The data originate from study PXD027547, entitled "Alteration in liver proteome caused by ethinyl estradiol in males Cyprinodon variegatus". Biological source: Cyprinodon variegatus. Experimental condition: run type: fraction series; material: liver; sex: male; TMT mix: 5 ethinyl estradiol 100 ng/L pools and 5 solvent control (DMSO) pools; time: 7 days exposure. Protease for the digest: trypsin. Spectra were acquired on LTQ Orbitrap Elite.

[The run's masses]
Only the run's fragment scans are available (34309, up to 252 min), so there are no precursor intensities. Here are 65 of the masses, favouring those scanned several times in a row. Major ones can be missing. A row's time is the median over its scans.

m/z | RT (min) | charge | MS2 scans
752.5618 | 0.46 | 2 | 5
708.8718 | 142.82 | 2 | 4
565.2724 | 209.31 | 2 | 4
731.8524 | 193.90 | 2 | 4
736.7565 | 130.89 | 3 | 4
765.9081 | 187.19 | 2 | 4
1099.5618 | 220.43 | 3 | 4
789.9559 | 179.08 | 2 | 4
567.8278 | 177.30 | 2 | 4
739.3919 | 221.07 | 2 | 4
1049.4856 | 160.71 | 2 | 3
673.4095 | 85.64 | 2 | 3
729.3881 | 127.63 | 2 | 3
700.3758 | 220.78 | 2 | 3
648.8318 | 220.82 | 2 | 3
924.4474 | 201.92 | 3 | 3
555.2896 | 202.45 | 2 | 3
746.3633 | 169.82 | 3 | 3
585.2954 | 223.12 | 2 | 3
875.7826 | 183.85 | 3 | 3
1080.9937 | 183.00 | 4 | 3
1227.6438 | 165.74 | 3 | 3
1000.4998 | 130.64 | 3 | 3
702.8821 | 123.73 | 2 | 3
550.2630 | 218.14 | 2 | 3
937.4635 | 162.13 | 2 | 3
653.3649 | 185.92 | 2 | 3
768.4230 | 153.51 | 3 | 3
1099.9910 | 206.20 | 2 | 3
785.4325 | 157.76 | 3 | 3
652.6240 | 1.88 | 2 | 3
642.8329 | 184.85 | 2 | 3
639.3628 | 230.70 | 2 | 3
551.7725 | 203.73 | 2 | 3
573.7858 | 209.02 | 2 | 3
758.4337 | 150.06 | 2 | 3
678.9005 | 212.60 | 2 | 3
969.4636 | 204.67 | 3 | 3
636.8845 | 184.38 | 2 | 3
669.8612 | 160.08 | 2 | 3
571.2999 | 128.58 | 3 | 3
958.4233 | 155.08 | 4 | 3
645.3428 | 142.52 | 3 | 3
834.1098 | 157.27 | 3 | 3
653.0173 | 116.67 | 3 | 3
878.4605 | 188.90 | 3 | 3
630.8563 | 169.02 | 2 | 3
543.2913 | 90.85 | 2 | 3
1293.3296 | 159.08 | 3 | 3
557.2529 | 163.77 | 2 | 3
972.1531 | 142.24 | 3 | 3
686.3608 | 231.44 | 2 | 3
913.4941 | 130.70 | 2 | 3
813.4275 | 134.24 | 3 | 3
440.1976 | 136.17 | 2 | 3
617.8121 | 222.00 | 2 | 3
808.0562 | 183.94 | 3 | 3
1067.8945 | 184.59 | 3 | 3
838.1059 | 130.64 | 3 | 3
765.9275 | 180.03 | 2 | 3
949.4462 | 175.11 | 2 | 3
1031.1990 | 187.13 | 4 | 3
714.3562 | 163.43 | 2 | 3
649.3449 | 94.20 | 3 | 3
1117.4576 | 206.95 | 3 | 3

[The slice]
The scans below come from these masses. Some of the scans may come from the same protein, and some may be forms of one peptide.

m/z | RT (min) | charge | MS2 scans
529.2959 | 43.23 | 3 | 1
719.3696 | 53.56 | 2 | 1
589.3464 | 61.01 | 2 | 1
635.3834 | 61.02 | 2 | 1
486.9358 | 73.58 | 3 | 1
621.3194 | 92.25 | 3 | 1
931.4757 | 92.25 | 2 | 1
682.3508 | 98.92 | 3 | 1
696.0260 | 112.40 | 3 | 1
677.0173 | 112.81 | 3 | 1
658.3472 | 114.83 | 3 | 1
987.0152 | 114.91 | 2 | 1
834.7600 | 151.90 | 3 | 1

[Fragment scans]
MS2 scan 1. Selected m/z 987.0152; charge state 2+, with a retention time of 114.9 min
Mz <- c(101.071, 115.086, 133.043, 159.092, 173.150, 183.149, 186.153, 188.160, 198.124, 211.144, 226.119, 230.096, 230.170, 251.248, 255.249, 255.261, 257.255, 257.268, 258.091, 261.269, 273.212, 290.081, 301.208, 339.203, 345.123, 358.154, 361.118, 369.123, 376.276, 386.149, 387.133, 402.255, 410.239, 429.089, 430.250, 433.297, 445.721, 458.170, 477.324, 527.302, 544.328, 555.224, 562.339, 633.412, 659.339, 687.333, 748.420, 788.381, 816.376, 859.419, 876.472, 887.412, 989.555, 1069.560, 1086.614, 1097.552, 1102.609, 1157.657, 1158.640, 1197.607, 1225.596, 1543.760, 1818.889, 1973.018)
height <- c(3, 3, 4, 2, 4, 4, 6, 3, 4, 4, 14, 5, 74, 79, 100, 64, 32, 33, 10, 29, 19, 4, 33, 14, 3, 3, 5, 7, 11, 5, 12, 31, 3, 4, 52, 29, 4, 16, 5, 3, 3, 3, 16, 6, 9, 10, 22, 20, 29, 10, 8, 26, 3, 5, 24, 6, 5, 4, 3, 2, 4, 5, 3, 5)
Top hit: (+229.16)-AEPC(+57.02)EAPLQWEGK(+229.16) (secure)
From: Mammalian ependymin-related protein 1 (A0A3Q2CS84)
Matched peaks: 230.170 (tag ion), 430.250 (b2+), 301.208 (b1+), 402.255 (a2+), 433.297 (y2+), 816.376 (b5+), 887.412 (b6+), 1086.614 (y7+), 748.420 (y4+), 788.381 (a5+), 273.212 (a1+), 458.170 (int PC(+57.02)EA), 562.339 (y3+), 339.203 (int PLQ), 387.133 (int EPC(+57.02)), 376.276 (y1+), 859.419 (a6+), 687.333 (b4+), 659.339 (a4+), 876.472 (y5+), 369.123 (int EPC(+57.02)-H2O), 1097.552 (b8+), 1973.018 (p+), 361.118 (int C(+57.02)EA), 1069.560 (a8+), 133.043 (immonium C(cam)), 1157.657 (y8+), 989.555 (y6+), 527.302 (b3+), 101.071 (immonium Q), 555.224 (int PC(+57.02)EAP), 410.239 (int APLQ), 544.328 (y3-H2O+), 159.092 (immonium W)

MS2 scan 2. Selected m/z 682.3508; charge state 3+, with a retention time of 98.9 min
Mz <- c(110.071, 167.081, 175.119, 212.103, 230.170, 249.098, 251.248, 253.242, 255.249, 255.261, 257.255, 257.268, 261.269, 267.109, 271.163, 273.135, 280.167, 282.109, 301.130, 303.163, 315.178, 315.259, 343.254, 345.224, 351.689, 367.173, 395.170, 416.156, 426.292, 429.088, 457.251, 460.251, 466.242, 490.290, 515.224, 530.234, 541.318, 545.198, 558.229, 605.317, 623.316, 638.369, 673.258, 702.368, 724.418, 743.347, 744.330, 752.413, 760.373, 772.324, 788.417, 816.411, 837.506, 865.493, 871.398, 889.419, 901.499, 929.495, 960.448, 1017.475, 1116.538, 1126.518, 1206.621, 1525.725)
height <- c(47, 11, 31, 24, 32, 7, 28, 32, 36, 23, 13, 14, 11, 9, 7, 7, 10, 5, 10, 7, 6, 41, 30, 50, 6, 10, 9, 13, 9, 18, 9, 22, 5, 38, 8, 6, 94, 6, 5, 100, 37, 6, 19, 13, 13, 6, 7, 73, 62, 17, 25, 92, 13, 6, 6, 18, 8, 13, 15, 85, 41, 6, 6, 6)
Top hit: (+229.16)-IM(+15.99)DPNIVGAEHYDVAR (secure)
From: ATP synthase subunit beta (A0A3Q2CPA7)
Matched peaks: 605.317 (b3+), 541.318 (b3-CH4SO+), 816.411 (b5+), 1017.475 (y9+), 752.413 (b5-CH4SO+), 760.373 (y6+), 345.224 (y3+), 110.071 (immonium H), 1116.538 (y10+), 315.259 (a1+), 490.290 (b2+), 623.316 (y5+), 230.170 (tag ion), 175.119 (y1+), 343.254 (b1+), 788.417 (a5+), 212.103 (int PN), 460.251 (y4+), 889.419 (y7+), 960.448 (y8+), 929.495 (b6+), 702.368 (b4+), 416.156 (int HYD), 301.130 (int HY), 426.292 (b2-CH4SO+), 267.109 (int EH), 395.170 (int GAEH), 901.499 (a6+), 515.224 (int HYDV), 249.098 (int EH-H2O), 273.135 (int HY-CO), 871.398 (y7-H2O+), 638.369 (b4-CH4SO+), 545.198 (int EHYD), 865.493 (b6-CH4SO+), 743.347 (y6-NH3+)

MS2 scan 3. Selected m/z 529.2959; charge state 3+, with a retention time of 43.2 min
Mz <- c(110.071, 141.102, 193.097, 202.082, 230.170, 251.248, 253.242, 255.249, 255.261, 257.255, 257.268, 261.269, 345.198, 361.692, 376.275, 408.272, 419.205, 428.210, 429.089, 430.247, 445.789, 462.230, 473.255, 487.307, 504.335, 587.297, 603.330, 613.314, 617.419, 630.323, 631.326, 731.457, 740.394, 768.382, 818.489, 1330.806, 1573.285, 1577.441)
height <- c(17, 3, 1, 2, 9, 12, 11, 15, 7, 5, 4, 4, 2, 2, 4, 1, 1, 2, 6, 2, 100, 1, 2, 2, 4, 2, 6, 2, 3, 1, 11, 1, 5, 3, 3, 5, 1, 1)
Top hit: (+229.16)-DQGTHSNLQK(+229.16) (secure)
From: CAP-GLY domain containing linker protein 1a (A0A3Q2DMJ4)
Matched peaks: 110.071 (immonium H), 631.326 (b4+), 230.170 (tag ion), 603.330 (a4+), 376.275 (y1+), 504.335 (y2+), 818.489 (y5+), 768.382 (b5+), 617.419 (y3+), 345.198 (b1+), 613.314 (b4-H2O+), 428.210 (b6++), 473.255 (b2+), 487.307 (y2-NH3+), 419.205 (b6-H2O++), 731.457 (y4+)

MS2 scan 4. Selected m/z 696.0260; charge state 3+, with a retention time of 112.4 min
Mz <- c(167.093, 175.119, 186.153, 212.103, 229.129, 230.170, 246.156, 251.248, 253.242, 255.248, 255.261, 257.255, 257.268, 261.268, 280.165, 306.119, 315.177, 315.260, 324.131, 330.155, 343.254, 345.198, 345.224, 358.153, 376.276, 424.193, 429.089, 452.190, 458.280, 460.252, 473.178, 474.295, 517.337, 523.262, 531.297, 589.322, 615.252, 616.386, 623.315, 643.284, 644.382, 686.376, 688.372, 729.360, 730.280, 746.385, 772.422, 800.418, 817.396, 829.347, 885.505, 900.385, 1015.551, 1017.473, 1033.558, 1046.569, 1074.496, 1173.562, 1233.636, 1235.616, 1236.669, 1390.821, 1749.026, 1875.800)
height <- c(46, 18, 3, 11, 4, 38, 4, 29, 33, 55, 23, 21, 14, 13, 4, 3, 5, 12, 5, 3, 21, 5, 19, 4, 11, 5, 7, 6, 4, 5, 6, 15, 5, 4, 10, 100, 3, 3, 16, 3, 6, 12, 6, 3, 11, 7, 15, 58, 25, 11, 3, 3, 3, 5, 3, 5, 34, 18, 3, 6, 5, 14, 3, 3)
Compared with scan 2, this peptide measures about 41.03 Da heavier. Recurring here: scan 2's b1+, y1+, y3+, y4+ and y5+.
Top hit: (+229.16)-IMDPNIVGAEH(+57.02)YDVAR (probable)
From: ATP synthase subunit beta (A0A3Q2CPA7)
Matched peaks: 589.322 (b3+), 800.418 (b5+), 230.170 (tag ion), 1074.496 (y9+), 817.396 (y6+), 343.254 (b1+), 345.224 (y3+), 1173.562 (y10+), 175.119 (y1+), 623.315 (y5+), 474.295 (b2+), 772.422 (a5+), 686.376 (b4+), 315.260 (a1+), 212.103 (int PN), 473.178 (int H(+57.02)YD), 452.190 (int GAEH(+57.02)), 324.131 (int EH(+57.02)), 460.252 (y4+), 1017.473 (y8+), 246.156 (y2+), 358.153 (int H(+57.02)Y), 229.129 (y2-NH3+), 330.155 (int H(+57.02)Y-CO), 306.119 (int EH(+57.02)-H2O)

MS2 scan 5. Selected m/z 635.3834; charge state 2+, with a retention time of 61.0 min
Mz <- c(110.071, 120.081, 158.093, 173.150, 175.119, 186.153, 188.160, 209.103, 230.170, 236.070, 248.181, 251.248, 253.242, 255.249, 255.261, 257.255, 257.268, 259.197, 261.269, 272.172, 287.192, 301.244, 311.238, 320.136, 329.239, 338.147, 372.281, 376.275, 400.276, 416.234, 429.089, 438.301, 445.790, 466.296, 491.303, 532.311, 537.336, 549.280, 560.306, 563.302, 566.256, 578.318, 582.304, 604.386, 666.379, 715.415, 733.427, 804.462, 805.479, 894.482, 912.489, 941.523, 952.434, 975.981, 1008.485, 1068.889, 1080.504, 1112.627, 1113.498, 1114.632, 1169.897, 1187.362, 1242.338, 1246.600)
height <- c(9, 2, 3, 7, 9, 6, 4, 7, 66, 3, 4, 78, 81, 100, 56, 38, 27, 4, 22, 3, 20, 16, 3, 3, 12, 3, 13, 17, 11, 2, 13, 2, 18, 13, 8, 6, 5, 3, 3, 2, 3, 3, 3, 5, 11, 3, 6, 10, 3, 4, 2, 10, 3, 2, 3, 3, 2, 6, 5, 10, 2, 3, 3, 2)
Top hit: (+229.16)-VHAEIDK(+229.16) (probable)
From: Cytochrome P450, family 2, subfamily N, polypeptide 13 (A0A3Q2CA26)
Matched peaks: 230.170 (tag ion), 376.275 (y1+), 301.244 (a1+), 466.296 (b2+), 329.239 (b1+), 666.379 (b4+), 804.462 (y5+), 941.523 (y6+), 110.071 (immonium H), 491.303 (y2+), 733.427 (y4+), 537.336 (b3+), 604.386 (y3+), 894.482 (b6+), 715.415 (y4-H2O+), 438.301 (a2+)

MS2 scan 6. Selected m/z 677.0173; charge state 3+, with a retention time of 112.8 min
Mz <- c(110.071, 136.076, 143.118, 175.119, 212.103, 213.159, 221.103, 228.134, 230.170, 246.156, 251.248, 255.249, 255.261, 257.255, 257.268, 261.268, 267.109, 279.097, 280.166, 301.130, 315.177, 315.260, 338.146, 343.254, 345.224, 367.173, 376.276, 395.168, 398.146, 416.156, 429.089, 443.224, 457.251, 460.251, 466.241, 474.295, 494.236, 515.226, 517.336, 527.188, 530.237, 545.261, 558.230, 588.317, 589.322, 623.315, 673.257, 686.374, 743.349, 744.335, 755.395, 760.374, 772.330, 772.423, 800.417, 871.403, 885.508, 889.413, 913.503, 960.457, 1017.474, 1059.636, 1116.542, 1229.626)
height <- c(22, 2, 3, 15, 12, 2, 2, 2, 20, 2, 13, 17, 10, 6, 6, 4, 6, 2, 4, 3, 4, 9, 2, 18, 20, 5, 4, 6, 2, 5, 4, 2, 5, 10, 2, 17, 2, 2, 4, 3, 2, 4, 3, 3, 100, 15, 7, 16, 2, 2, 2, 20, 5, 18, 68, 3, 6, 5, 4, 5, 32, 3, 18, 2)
Compared with scan 4, this peptide measures about 57.03 Da lighter. Recurring here: scan 4's b3+, b4+, b5+, y1+, y2+, y3+, y4+ and y5+. Shifted by that mass: that scan's y6+ to 760.374, y8+ to 960.457, y9+ to 1017.474, y10+ to 1116.542.
Top hit: (+229.16)-IMDPNIVGAEHYDVAR (secure)
From: ATP synthase subunit beta (A0A3Q2CPA7)
Matched peaks: 589.322 (b3+), 800.417 (b5+), 1017.474 (y9+), 110.071 (immonium H), 760.374 (y6+), 345.224 (y3+), 230.170 (tag ion), 772.423 (a5+), 343.254 (b1+), 1116.542 (y10+), 474.295 (b2+), 686.374 (b4+), 623.315 (y5+), 175.119 (y1+), 212.103 (int PN), 460.251 (y4+), 315.260 (a1+), 395.168 (int GAEH), 885.508 (a6+), 267.109 (int EH), 889.413 (y7+), 416.156 (int HYD), 960.457 (y8+), 913.503 (b6+), 871.403 (y7-H2O+), 301.130 (int HY), 136.076 (immonium Y), 743.349 (y6-NH3+), 246.156 (y2+), 443.224 (y4-NH3+), 1229.626 (y11+), 213.159 (int IV), 228.134 (int NI), 338.146 (int AEH), 515.226 (int HYDV), 279.097 (int YD)

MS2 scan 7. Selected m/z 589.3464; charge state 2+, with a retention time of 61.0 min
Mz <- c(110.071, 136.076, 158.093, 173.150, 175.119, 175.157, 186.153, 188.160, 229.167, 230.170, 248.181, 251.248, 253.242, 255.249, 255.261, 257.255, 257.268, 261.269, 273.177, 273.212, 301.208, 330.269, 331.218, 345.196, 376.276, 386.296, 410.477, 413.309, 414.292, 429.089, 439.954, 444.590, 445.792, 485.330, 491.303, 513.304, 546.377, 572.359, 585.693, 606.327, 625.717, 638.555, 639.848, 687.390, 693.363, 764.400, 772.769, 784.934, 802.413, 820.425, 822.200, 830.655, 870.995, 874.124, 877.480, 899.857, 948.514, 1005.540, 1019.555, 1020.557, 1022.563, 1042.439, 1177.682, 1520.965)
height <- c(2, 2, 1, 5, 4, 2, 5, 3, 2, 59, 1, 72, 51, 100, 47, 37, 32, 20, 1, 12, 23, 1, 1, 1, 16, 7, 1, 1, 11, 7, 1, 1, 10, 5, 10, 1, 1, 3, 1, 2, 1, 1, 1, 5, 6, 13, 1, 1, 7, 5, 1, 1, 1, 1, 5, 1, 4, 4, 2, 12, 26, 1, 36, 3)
Top hit: (+229.16)-AIASDDK(+229.16) (secure)
From: Serine/threonine-protein phosphatase (A0A3Q2CS60)
Matched peaks: 230.170 (tag ion), 1177.682 (p+), 301.208 (b1+), 376.276 (y1+), 764.400 (y5+), 273.212 (a1+), 414.292 (b2+), 491.303 (y2+), 802.413 (b6+), 386.296 (a2+), 693.363 (y4+), 485.330 (b3+), 877.480 (y6+), 687.390 (b5+), 572.359 (b4+), 606.327 (y3+)

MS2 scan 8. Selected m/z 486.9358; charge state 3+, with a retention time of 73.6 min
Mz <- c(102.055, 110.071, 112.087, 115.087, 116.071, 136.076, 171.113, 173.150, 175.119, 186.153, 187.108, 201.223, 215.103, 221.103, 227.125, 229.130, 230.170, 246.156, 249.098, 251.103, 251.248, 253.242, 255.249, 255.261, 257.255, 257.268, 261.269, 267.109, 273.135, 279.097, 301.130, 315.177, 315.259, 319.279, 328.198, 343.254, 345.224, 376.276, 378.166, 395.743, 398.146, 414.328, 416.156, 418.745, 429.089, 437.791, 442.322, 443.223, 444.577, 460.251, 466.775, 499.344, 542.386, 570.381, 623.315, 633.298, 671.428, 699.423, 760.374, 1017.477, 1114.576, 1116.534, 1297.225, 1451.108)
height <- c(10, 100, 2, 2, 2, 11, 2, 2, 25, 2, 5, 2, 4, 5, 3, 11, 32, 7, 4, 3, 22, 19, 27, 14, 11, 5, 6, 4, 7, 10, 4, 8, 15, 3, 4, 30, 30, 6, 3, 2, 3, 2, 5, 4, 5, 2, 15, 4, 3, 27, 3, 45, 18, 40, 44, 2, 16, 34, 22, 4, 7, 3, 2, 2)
Against scan 6, this peptide measures about 570.24 Da lighter. Shared peaks include that scan's y1+, y2+, y3+, y4+, y5+, y6+, y9+ and y10+.
Top hit: (+229.16)-IVGAEHYDVAR (secure)
From: ATP synthase subunit beta (A0A3Q2CPA7)
Matched peaks: 110.071 (immonium H), 499.344 (b3+), 623.315 (y5+), 570.381 (b4+), 699.423 (b5+), 230.170 (tag ion), 345.224 (y3+), 343.254 (b1+), 460.251 (y4+), 175.119 (y1+), 760.374 (y6+), 542.386 (a4+), 671.428 (a5+), 442.322 (b2+), 315.259 (a1+), 229.130 (y2-NH3+), 136.076 (immonium Y), 279.097 (int YD), 102.055 (immonium E), 273.135 (int HY-CO), 246.156 (y2+), 1114.576 (b8+), 416.156 (int HYD), 187.108 (int DV-CO), 215.103 (int DV), 418.745 (b6++), 1017.477 (y9+), 301.130 (int HY), 267.109 (int EH), 249.098 (int EH-H2O), 328.198 (y3-NH3+), 443.223 (y4-NH3+), 1116.534 (y10+), 378.166 (int YDV), 251.103 (int YD-CO), 112.087 (immonium R-NH3), 414.328 (a2+), 171.113 (int VA)

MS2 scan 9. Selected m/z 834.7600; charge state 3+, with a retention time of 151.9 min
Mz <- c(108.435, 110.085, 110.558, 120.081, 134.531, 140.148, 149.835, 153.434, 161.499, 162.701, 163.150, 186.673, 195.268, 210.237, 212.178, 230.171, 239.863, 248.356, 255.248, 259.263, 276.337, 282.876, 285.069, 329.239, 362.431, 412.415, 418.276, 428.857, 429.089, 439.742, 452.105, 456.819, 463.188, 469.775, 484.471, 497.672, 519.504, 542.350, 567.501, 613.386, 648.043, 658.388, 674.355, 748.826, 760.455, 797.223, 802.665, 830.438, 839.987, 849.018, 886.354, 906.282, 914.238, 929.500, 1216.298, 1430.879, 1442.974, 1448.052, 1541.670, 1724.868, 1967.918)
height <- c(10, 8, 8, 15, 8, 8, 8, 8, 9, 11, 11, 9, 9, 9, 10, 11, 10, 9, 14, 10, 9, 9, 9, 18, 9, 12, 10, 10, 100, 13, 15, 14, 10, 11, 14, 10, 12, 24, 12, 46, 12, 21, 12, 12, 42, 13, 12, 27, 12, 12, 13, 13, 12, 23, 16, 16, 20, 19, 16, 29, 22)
Top hit: (+229.16)-VGVGAFPTEQDNEVGDLLQER (probable)
From: Adenylosuccinate synthetase (A0A3Q2FPR3)
Matched peaks: 613.386 (b5+), 760.455 (b6+), 830.438 (y7+), 542.350 (b4+), 929.500 (y8+), 658.388 (y5+), 329.239 (b1+), 120.081 (immonium F), 230.171 (tag ion)

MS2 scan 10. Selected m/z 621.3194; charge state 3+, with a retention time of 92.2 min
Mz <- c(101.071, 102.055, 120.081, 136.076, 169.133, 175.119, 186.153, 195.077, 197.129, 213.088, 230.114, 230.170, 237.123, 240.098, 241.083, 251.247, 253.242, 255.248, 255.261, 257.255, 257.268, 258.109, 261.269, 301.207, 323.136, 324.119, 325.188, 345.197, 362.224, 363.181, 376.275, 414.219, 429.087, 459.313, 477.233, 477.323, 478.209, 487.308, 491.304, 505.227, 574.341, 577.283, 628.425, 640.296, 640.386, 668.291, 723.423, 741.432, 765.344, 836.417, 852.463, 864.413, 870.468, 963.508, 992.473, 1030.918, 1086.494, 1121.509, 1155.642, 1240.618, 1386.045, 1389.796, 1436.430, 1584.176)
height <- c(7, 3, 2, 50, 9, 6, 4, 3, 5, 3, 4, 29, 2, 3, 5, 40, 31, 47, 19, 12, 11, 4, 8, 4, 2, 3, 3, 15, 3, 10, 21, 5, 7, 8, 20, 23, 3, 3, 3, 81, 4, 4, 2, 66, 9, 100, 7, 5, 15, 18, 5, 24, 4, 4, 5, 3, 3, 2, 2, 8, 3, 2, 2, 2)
Top hit: (+229.16)-DC(+57.02)YPVQETYTK(+229.16) (secure)
From: Mammalian ependymin-related protein 1 (A0A3Q2CS84)
Matched peaks: 668.291 (b3+), 505.227 (b2+), 640.296 (a3+), 136.076 (immonium Y), 230.170 (tag ion), 864.413 (b5+), 477.323 (y2+), 376.275 (y1+), 477.233 (a2+), 836.417 (a5+), 345.197 (b1+), 765.344 (b4+), 640.386 (y3+), 169.133 (int PV-CO), 459.313 (y2-H2O+), 723.423 (y4-H2O+), 101.071 (immonium Q), 992.473 (b6+), 852.463 (y5-H2O+), 741.432 (y4+), 197.129 (int PV), 230.114 (int QE-CO), 258.109 (int QE), 325.188 (int PVQ), 240.098 (int QE-H2O), 102.055 (immonium E), 1121.509 (b7+)

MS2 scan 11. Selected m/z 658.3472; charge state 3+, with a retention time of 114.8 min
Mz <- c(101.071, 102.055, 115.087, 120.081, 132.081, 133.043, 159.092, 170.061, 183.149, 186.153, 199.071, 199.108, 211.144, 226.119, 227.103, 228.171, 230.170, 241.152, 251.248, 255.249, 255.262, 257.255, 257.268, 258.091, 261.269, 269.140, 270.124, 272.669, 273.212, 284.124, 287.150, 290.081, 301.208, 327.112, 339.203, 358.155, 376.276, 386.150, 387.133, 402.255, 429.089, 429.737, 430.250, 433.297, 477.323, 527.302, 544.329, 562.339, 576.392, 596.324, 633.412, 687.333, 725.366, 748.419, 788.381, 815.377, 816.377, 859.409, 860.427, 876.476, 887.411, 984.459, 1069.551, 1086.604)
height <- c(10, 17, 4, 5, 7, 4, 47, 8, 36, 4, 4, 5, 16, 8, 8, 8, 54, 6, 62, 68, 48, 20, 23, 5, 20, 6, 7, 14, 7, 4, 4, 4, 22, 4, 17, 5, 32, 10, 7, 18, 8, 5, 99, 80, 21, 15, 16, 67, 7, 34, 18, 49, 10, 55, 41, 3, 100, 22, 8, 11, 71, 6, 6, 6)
Same neutral mass as scan 1, at another charge and at about the same time. The peaks in common include that scan's b4+, b5+, b6+, y1+, y2+, y3+, y4+ and y5+.
Top hit: (+229.16)-AEPC(+57.02)EAPLQWEGK(+229.16) (secure)
From: Mammalian ependymin-related protein 1 (A0A3Q2CS84)
Matched peaks: 816.377 (b5+), 430.250 (b2+), 433.297 (y2+), 887.411 (b6+), 562.339 (y3+), 748.419 (y4+), 230.170 (tag ion), 687.333 (b4+), 159.092 (immonium W), 788.381 (a5+), 183.149 (int PL-CO), 376.276 (y1+), 301.208 (b1+), 402.255 (a2+), 102.055 (immonium E), 339.203 (int PLQ), 544.329 (y3-H2O+), 211.144 (int PL), 527.302 (b3+), 272.669 (y3-H2O++), 876.476 (y5+), 101.071 (immonium Q), 227.103 (int EP), 387.133 (int EPC(+57.02)), 273.212 (a1+), 984.459 (b7+), 199.108 (int EP-CO), 258.091 (int PC(+57.02)), 429.737 (y5-H2O++), 133.043 (immonium C(cam)), 290.081 (int C(+57.02)E)

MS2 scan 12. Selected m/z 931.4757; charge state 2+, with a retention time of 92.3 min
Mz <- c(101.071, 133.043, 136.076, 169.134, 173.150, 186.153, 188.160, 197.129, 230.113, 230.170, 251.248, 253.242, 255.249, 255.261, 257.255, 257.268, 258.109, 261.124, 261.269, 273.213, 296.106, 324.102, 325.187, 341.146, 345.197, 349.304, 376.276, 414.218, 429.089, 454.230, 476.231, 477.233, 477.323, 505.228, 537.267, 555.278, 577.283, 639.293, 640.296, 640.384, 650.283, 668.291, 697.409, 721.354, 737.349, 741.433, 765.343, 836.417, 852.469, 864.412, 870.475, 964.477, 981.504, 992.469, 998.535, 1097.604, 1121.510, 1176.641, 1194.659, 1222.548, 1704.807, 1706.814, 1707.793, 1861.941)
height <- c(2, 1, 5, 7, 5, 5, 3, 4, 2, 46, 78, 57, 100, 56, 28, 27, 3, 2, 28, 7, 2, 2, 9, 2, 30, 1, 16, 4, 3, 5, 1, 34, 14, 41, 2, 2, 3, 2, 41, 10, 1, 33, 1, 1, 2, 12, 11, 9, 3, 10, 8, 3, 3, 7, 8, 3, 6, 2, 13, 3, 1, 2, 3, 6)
The same neutral mass as scan 10, at another charge and at about the same time. Shared peaks include that scan's b4+, b5+, b6+, b7+, y1+, y2+, y3+ and y4+.
Top hit: (+229.16)-DC(+57.02)YPVQETYTK(+229.16) (secure)
From: Mammalian ependymin-related protein 1 (A0A3Q2CS84)
Matched peaks: 230.170 (tag ion), 505.228 (b2+), 640.296 (a3+), 477.233 (a2+), 668.291 (b3+), 345.197 (b1+), 376.276 (y1+), 477.323 (y2+), 1194.659 (y8+), 741.433 (y4+), 765.343 (b4+), 640.384 (y3+), 864.412 (b5+), 836.417 (a5+), 325.187 (int PVQ), 998.535 (y6+), 870.475 (y5+), 992.469 (b6+), 1121.510 (b7+), 1861.941 (p+), 454.230 (int PVQE), 136.076 (immonium Y), 852.469 (y5-H2O+), 964.477 (a6+), 1097.604 (y7+), 981.504 (y6-NH3+), 555.278 (int PVQET), 1176.641 (y8-H2O+), 101.071 (immonium Q), 737.349 (a4+), 133.043 (immonium C(cam)), 650.283 (b3-H2O+)

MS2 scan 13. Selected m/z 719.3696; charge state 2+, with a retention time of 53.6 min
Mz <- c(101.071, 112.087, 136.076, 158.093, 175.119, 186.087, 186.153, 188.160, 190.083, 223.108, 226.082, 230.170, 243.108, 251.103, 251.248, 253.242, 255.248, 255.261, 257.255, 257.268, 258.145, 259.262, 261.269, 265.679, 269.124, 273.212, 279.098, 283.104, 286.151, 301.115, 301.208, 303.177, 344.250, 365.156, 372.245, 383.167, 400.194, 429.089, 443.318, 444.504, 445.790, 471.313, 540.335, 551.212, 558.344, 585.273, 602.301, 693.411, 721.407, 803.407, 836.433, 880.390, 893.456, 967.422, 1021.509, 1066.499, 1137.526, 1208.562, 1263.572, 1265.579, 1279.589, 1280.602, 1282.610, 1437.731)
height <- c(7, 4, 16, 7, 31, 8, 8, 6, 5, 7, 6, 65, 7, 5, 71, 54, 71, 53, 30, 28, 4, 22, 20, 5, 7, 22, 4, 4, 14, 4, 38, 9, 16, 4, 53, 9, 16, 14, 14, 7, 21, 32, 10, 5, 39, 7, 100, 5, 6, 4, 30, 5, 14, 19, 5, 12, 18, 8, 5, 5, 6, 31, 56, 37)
Top hit: (+229.16)-AAVSYDGQNQR (secure)
From: Mammalian ependymin-related protein 1 (A0A3Q2CS84)
Matched peaks: 602.301 (y5+), 230.170 (tag ion), 372.245 (b2+), 558.344 (b4+), 301.208 (b1+), 1437.731 (p+), 471.313 (b3+), 175.119 (y1+), 836.433 (b6+), 273.212 (a1+), 967.422 (y8+), 1137.526 (y10+), 136.076 (immonium Y), 344.250 (a2+), 400.194 (y3-NH3+), 893.456 (b7+), 286.151 (y2-NH3+), 443.318 (a3+), 1066.499 (y9+), 540.335 (b4-H2O+), 303.177 (y2+), 186.087 (int GQ), 585.273 (y5-NH3+), 223.108 (int SY-CO), 158.093 (y1-NH3+), 243.108 (int QN), 101.071 (immonium Q), 721.407 (b5+), 251.103 (int SY), 880.390 (y7+), 693.411 (a5+), 1021.509 (b8+), 279.098 (int YD), 112.087 (immonium R-NH3), 258.145 (int AVS), 301.115 (int DGQ)

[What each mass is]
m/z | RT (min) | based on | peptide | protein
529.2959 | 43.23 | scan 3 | (+229.16)-DQGTHSNLQK(+229.16) | CAP-GLY domain containing linker protein 1a (A0A3Q2DMJ4)
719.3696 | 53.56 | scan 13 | (+229.16)-AAVSYDGQNQR | Mammalian ependymin-related protein 1 (A0A3Q2CS84)
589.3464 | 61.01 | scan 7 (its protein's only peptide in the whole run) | (+229.16)-AIASDDK(+229.16) | Serine/threonine-protein phosphatase (A0A3Q2CS60) (rests on one peptide)
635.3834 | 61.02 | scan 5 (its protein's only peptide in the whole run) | (+229.16)-VHAEIDK(+229.16) | Cytochrome P450, family 2, subfamily N, polypeptide 13 (A0A3Q2CA26) (rests on one peptide)
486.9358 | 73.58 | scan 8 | (+229.16)-IVGAEHYDVAR | ATP synthase subunit beta (A0A3Q2CPA7)
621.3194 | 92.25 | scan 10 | (+229.16)-DC(+57.02)YPVQETYTK(+229.16) | Mammalian ependymin-related protein 1 (A0A3Q2CS84)
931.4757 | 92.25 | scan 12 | (+229.16)-DC(+57.02)YPVQETYTK(+229.16) | Mammalian ependymin-related protein 1 (A0A3Q2CS84)
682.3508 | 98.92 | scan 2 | (+229.16)-IM(+15.99)DPNIVGAEHYDVAR | ATP synthase subunit beta (A0A3Q2CPA7)
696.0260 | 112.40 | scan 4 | (+229.16)-IMDPNIVGAEH(+57.02)YDVAR | ATP synthase subunit beta (A0A3Q2CPA7)
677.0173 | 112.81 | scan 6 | (+229.16)-IMDPNIVGAEHYDVAR | ATP synthase subunit beta (A0A3Q2CPA7)
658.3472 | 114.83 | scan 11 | (+229.16)-AEPC(+57.02)EAPLQWEGK(+229.16) | Mammalian ependymin-related protein 1 (A0A3Q2CS84)
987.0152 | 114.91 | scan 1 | (+229.16)-AEPC(+57.02)EAPLQWEGK(+229.16) | Mammalian ependymin-related protein 1 (A0A3Q2CS84)
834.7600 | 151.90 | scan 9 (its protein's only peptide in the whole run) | (+229.16)-VGVGAFPTEQDNEVGDLLQER | Adenylosuccinate synthetase (A0A3Q2FPR3) (rests on one peptide)

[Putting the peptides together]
- Scans 1, 10, 11, 12 and 13: 3 peptides of Mammalian ependymin-related protein 1 (A0A3Q2CS84). These scans cover residues 28-40, 54-64 and 160-170 of its 212 residues.
- Scans 2, 4, 6 and 8: 2 peptides of ATP synthase subunit beta (A0A3Q2CPA7). These scans cover residues 397-412 of its 518 residues.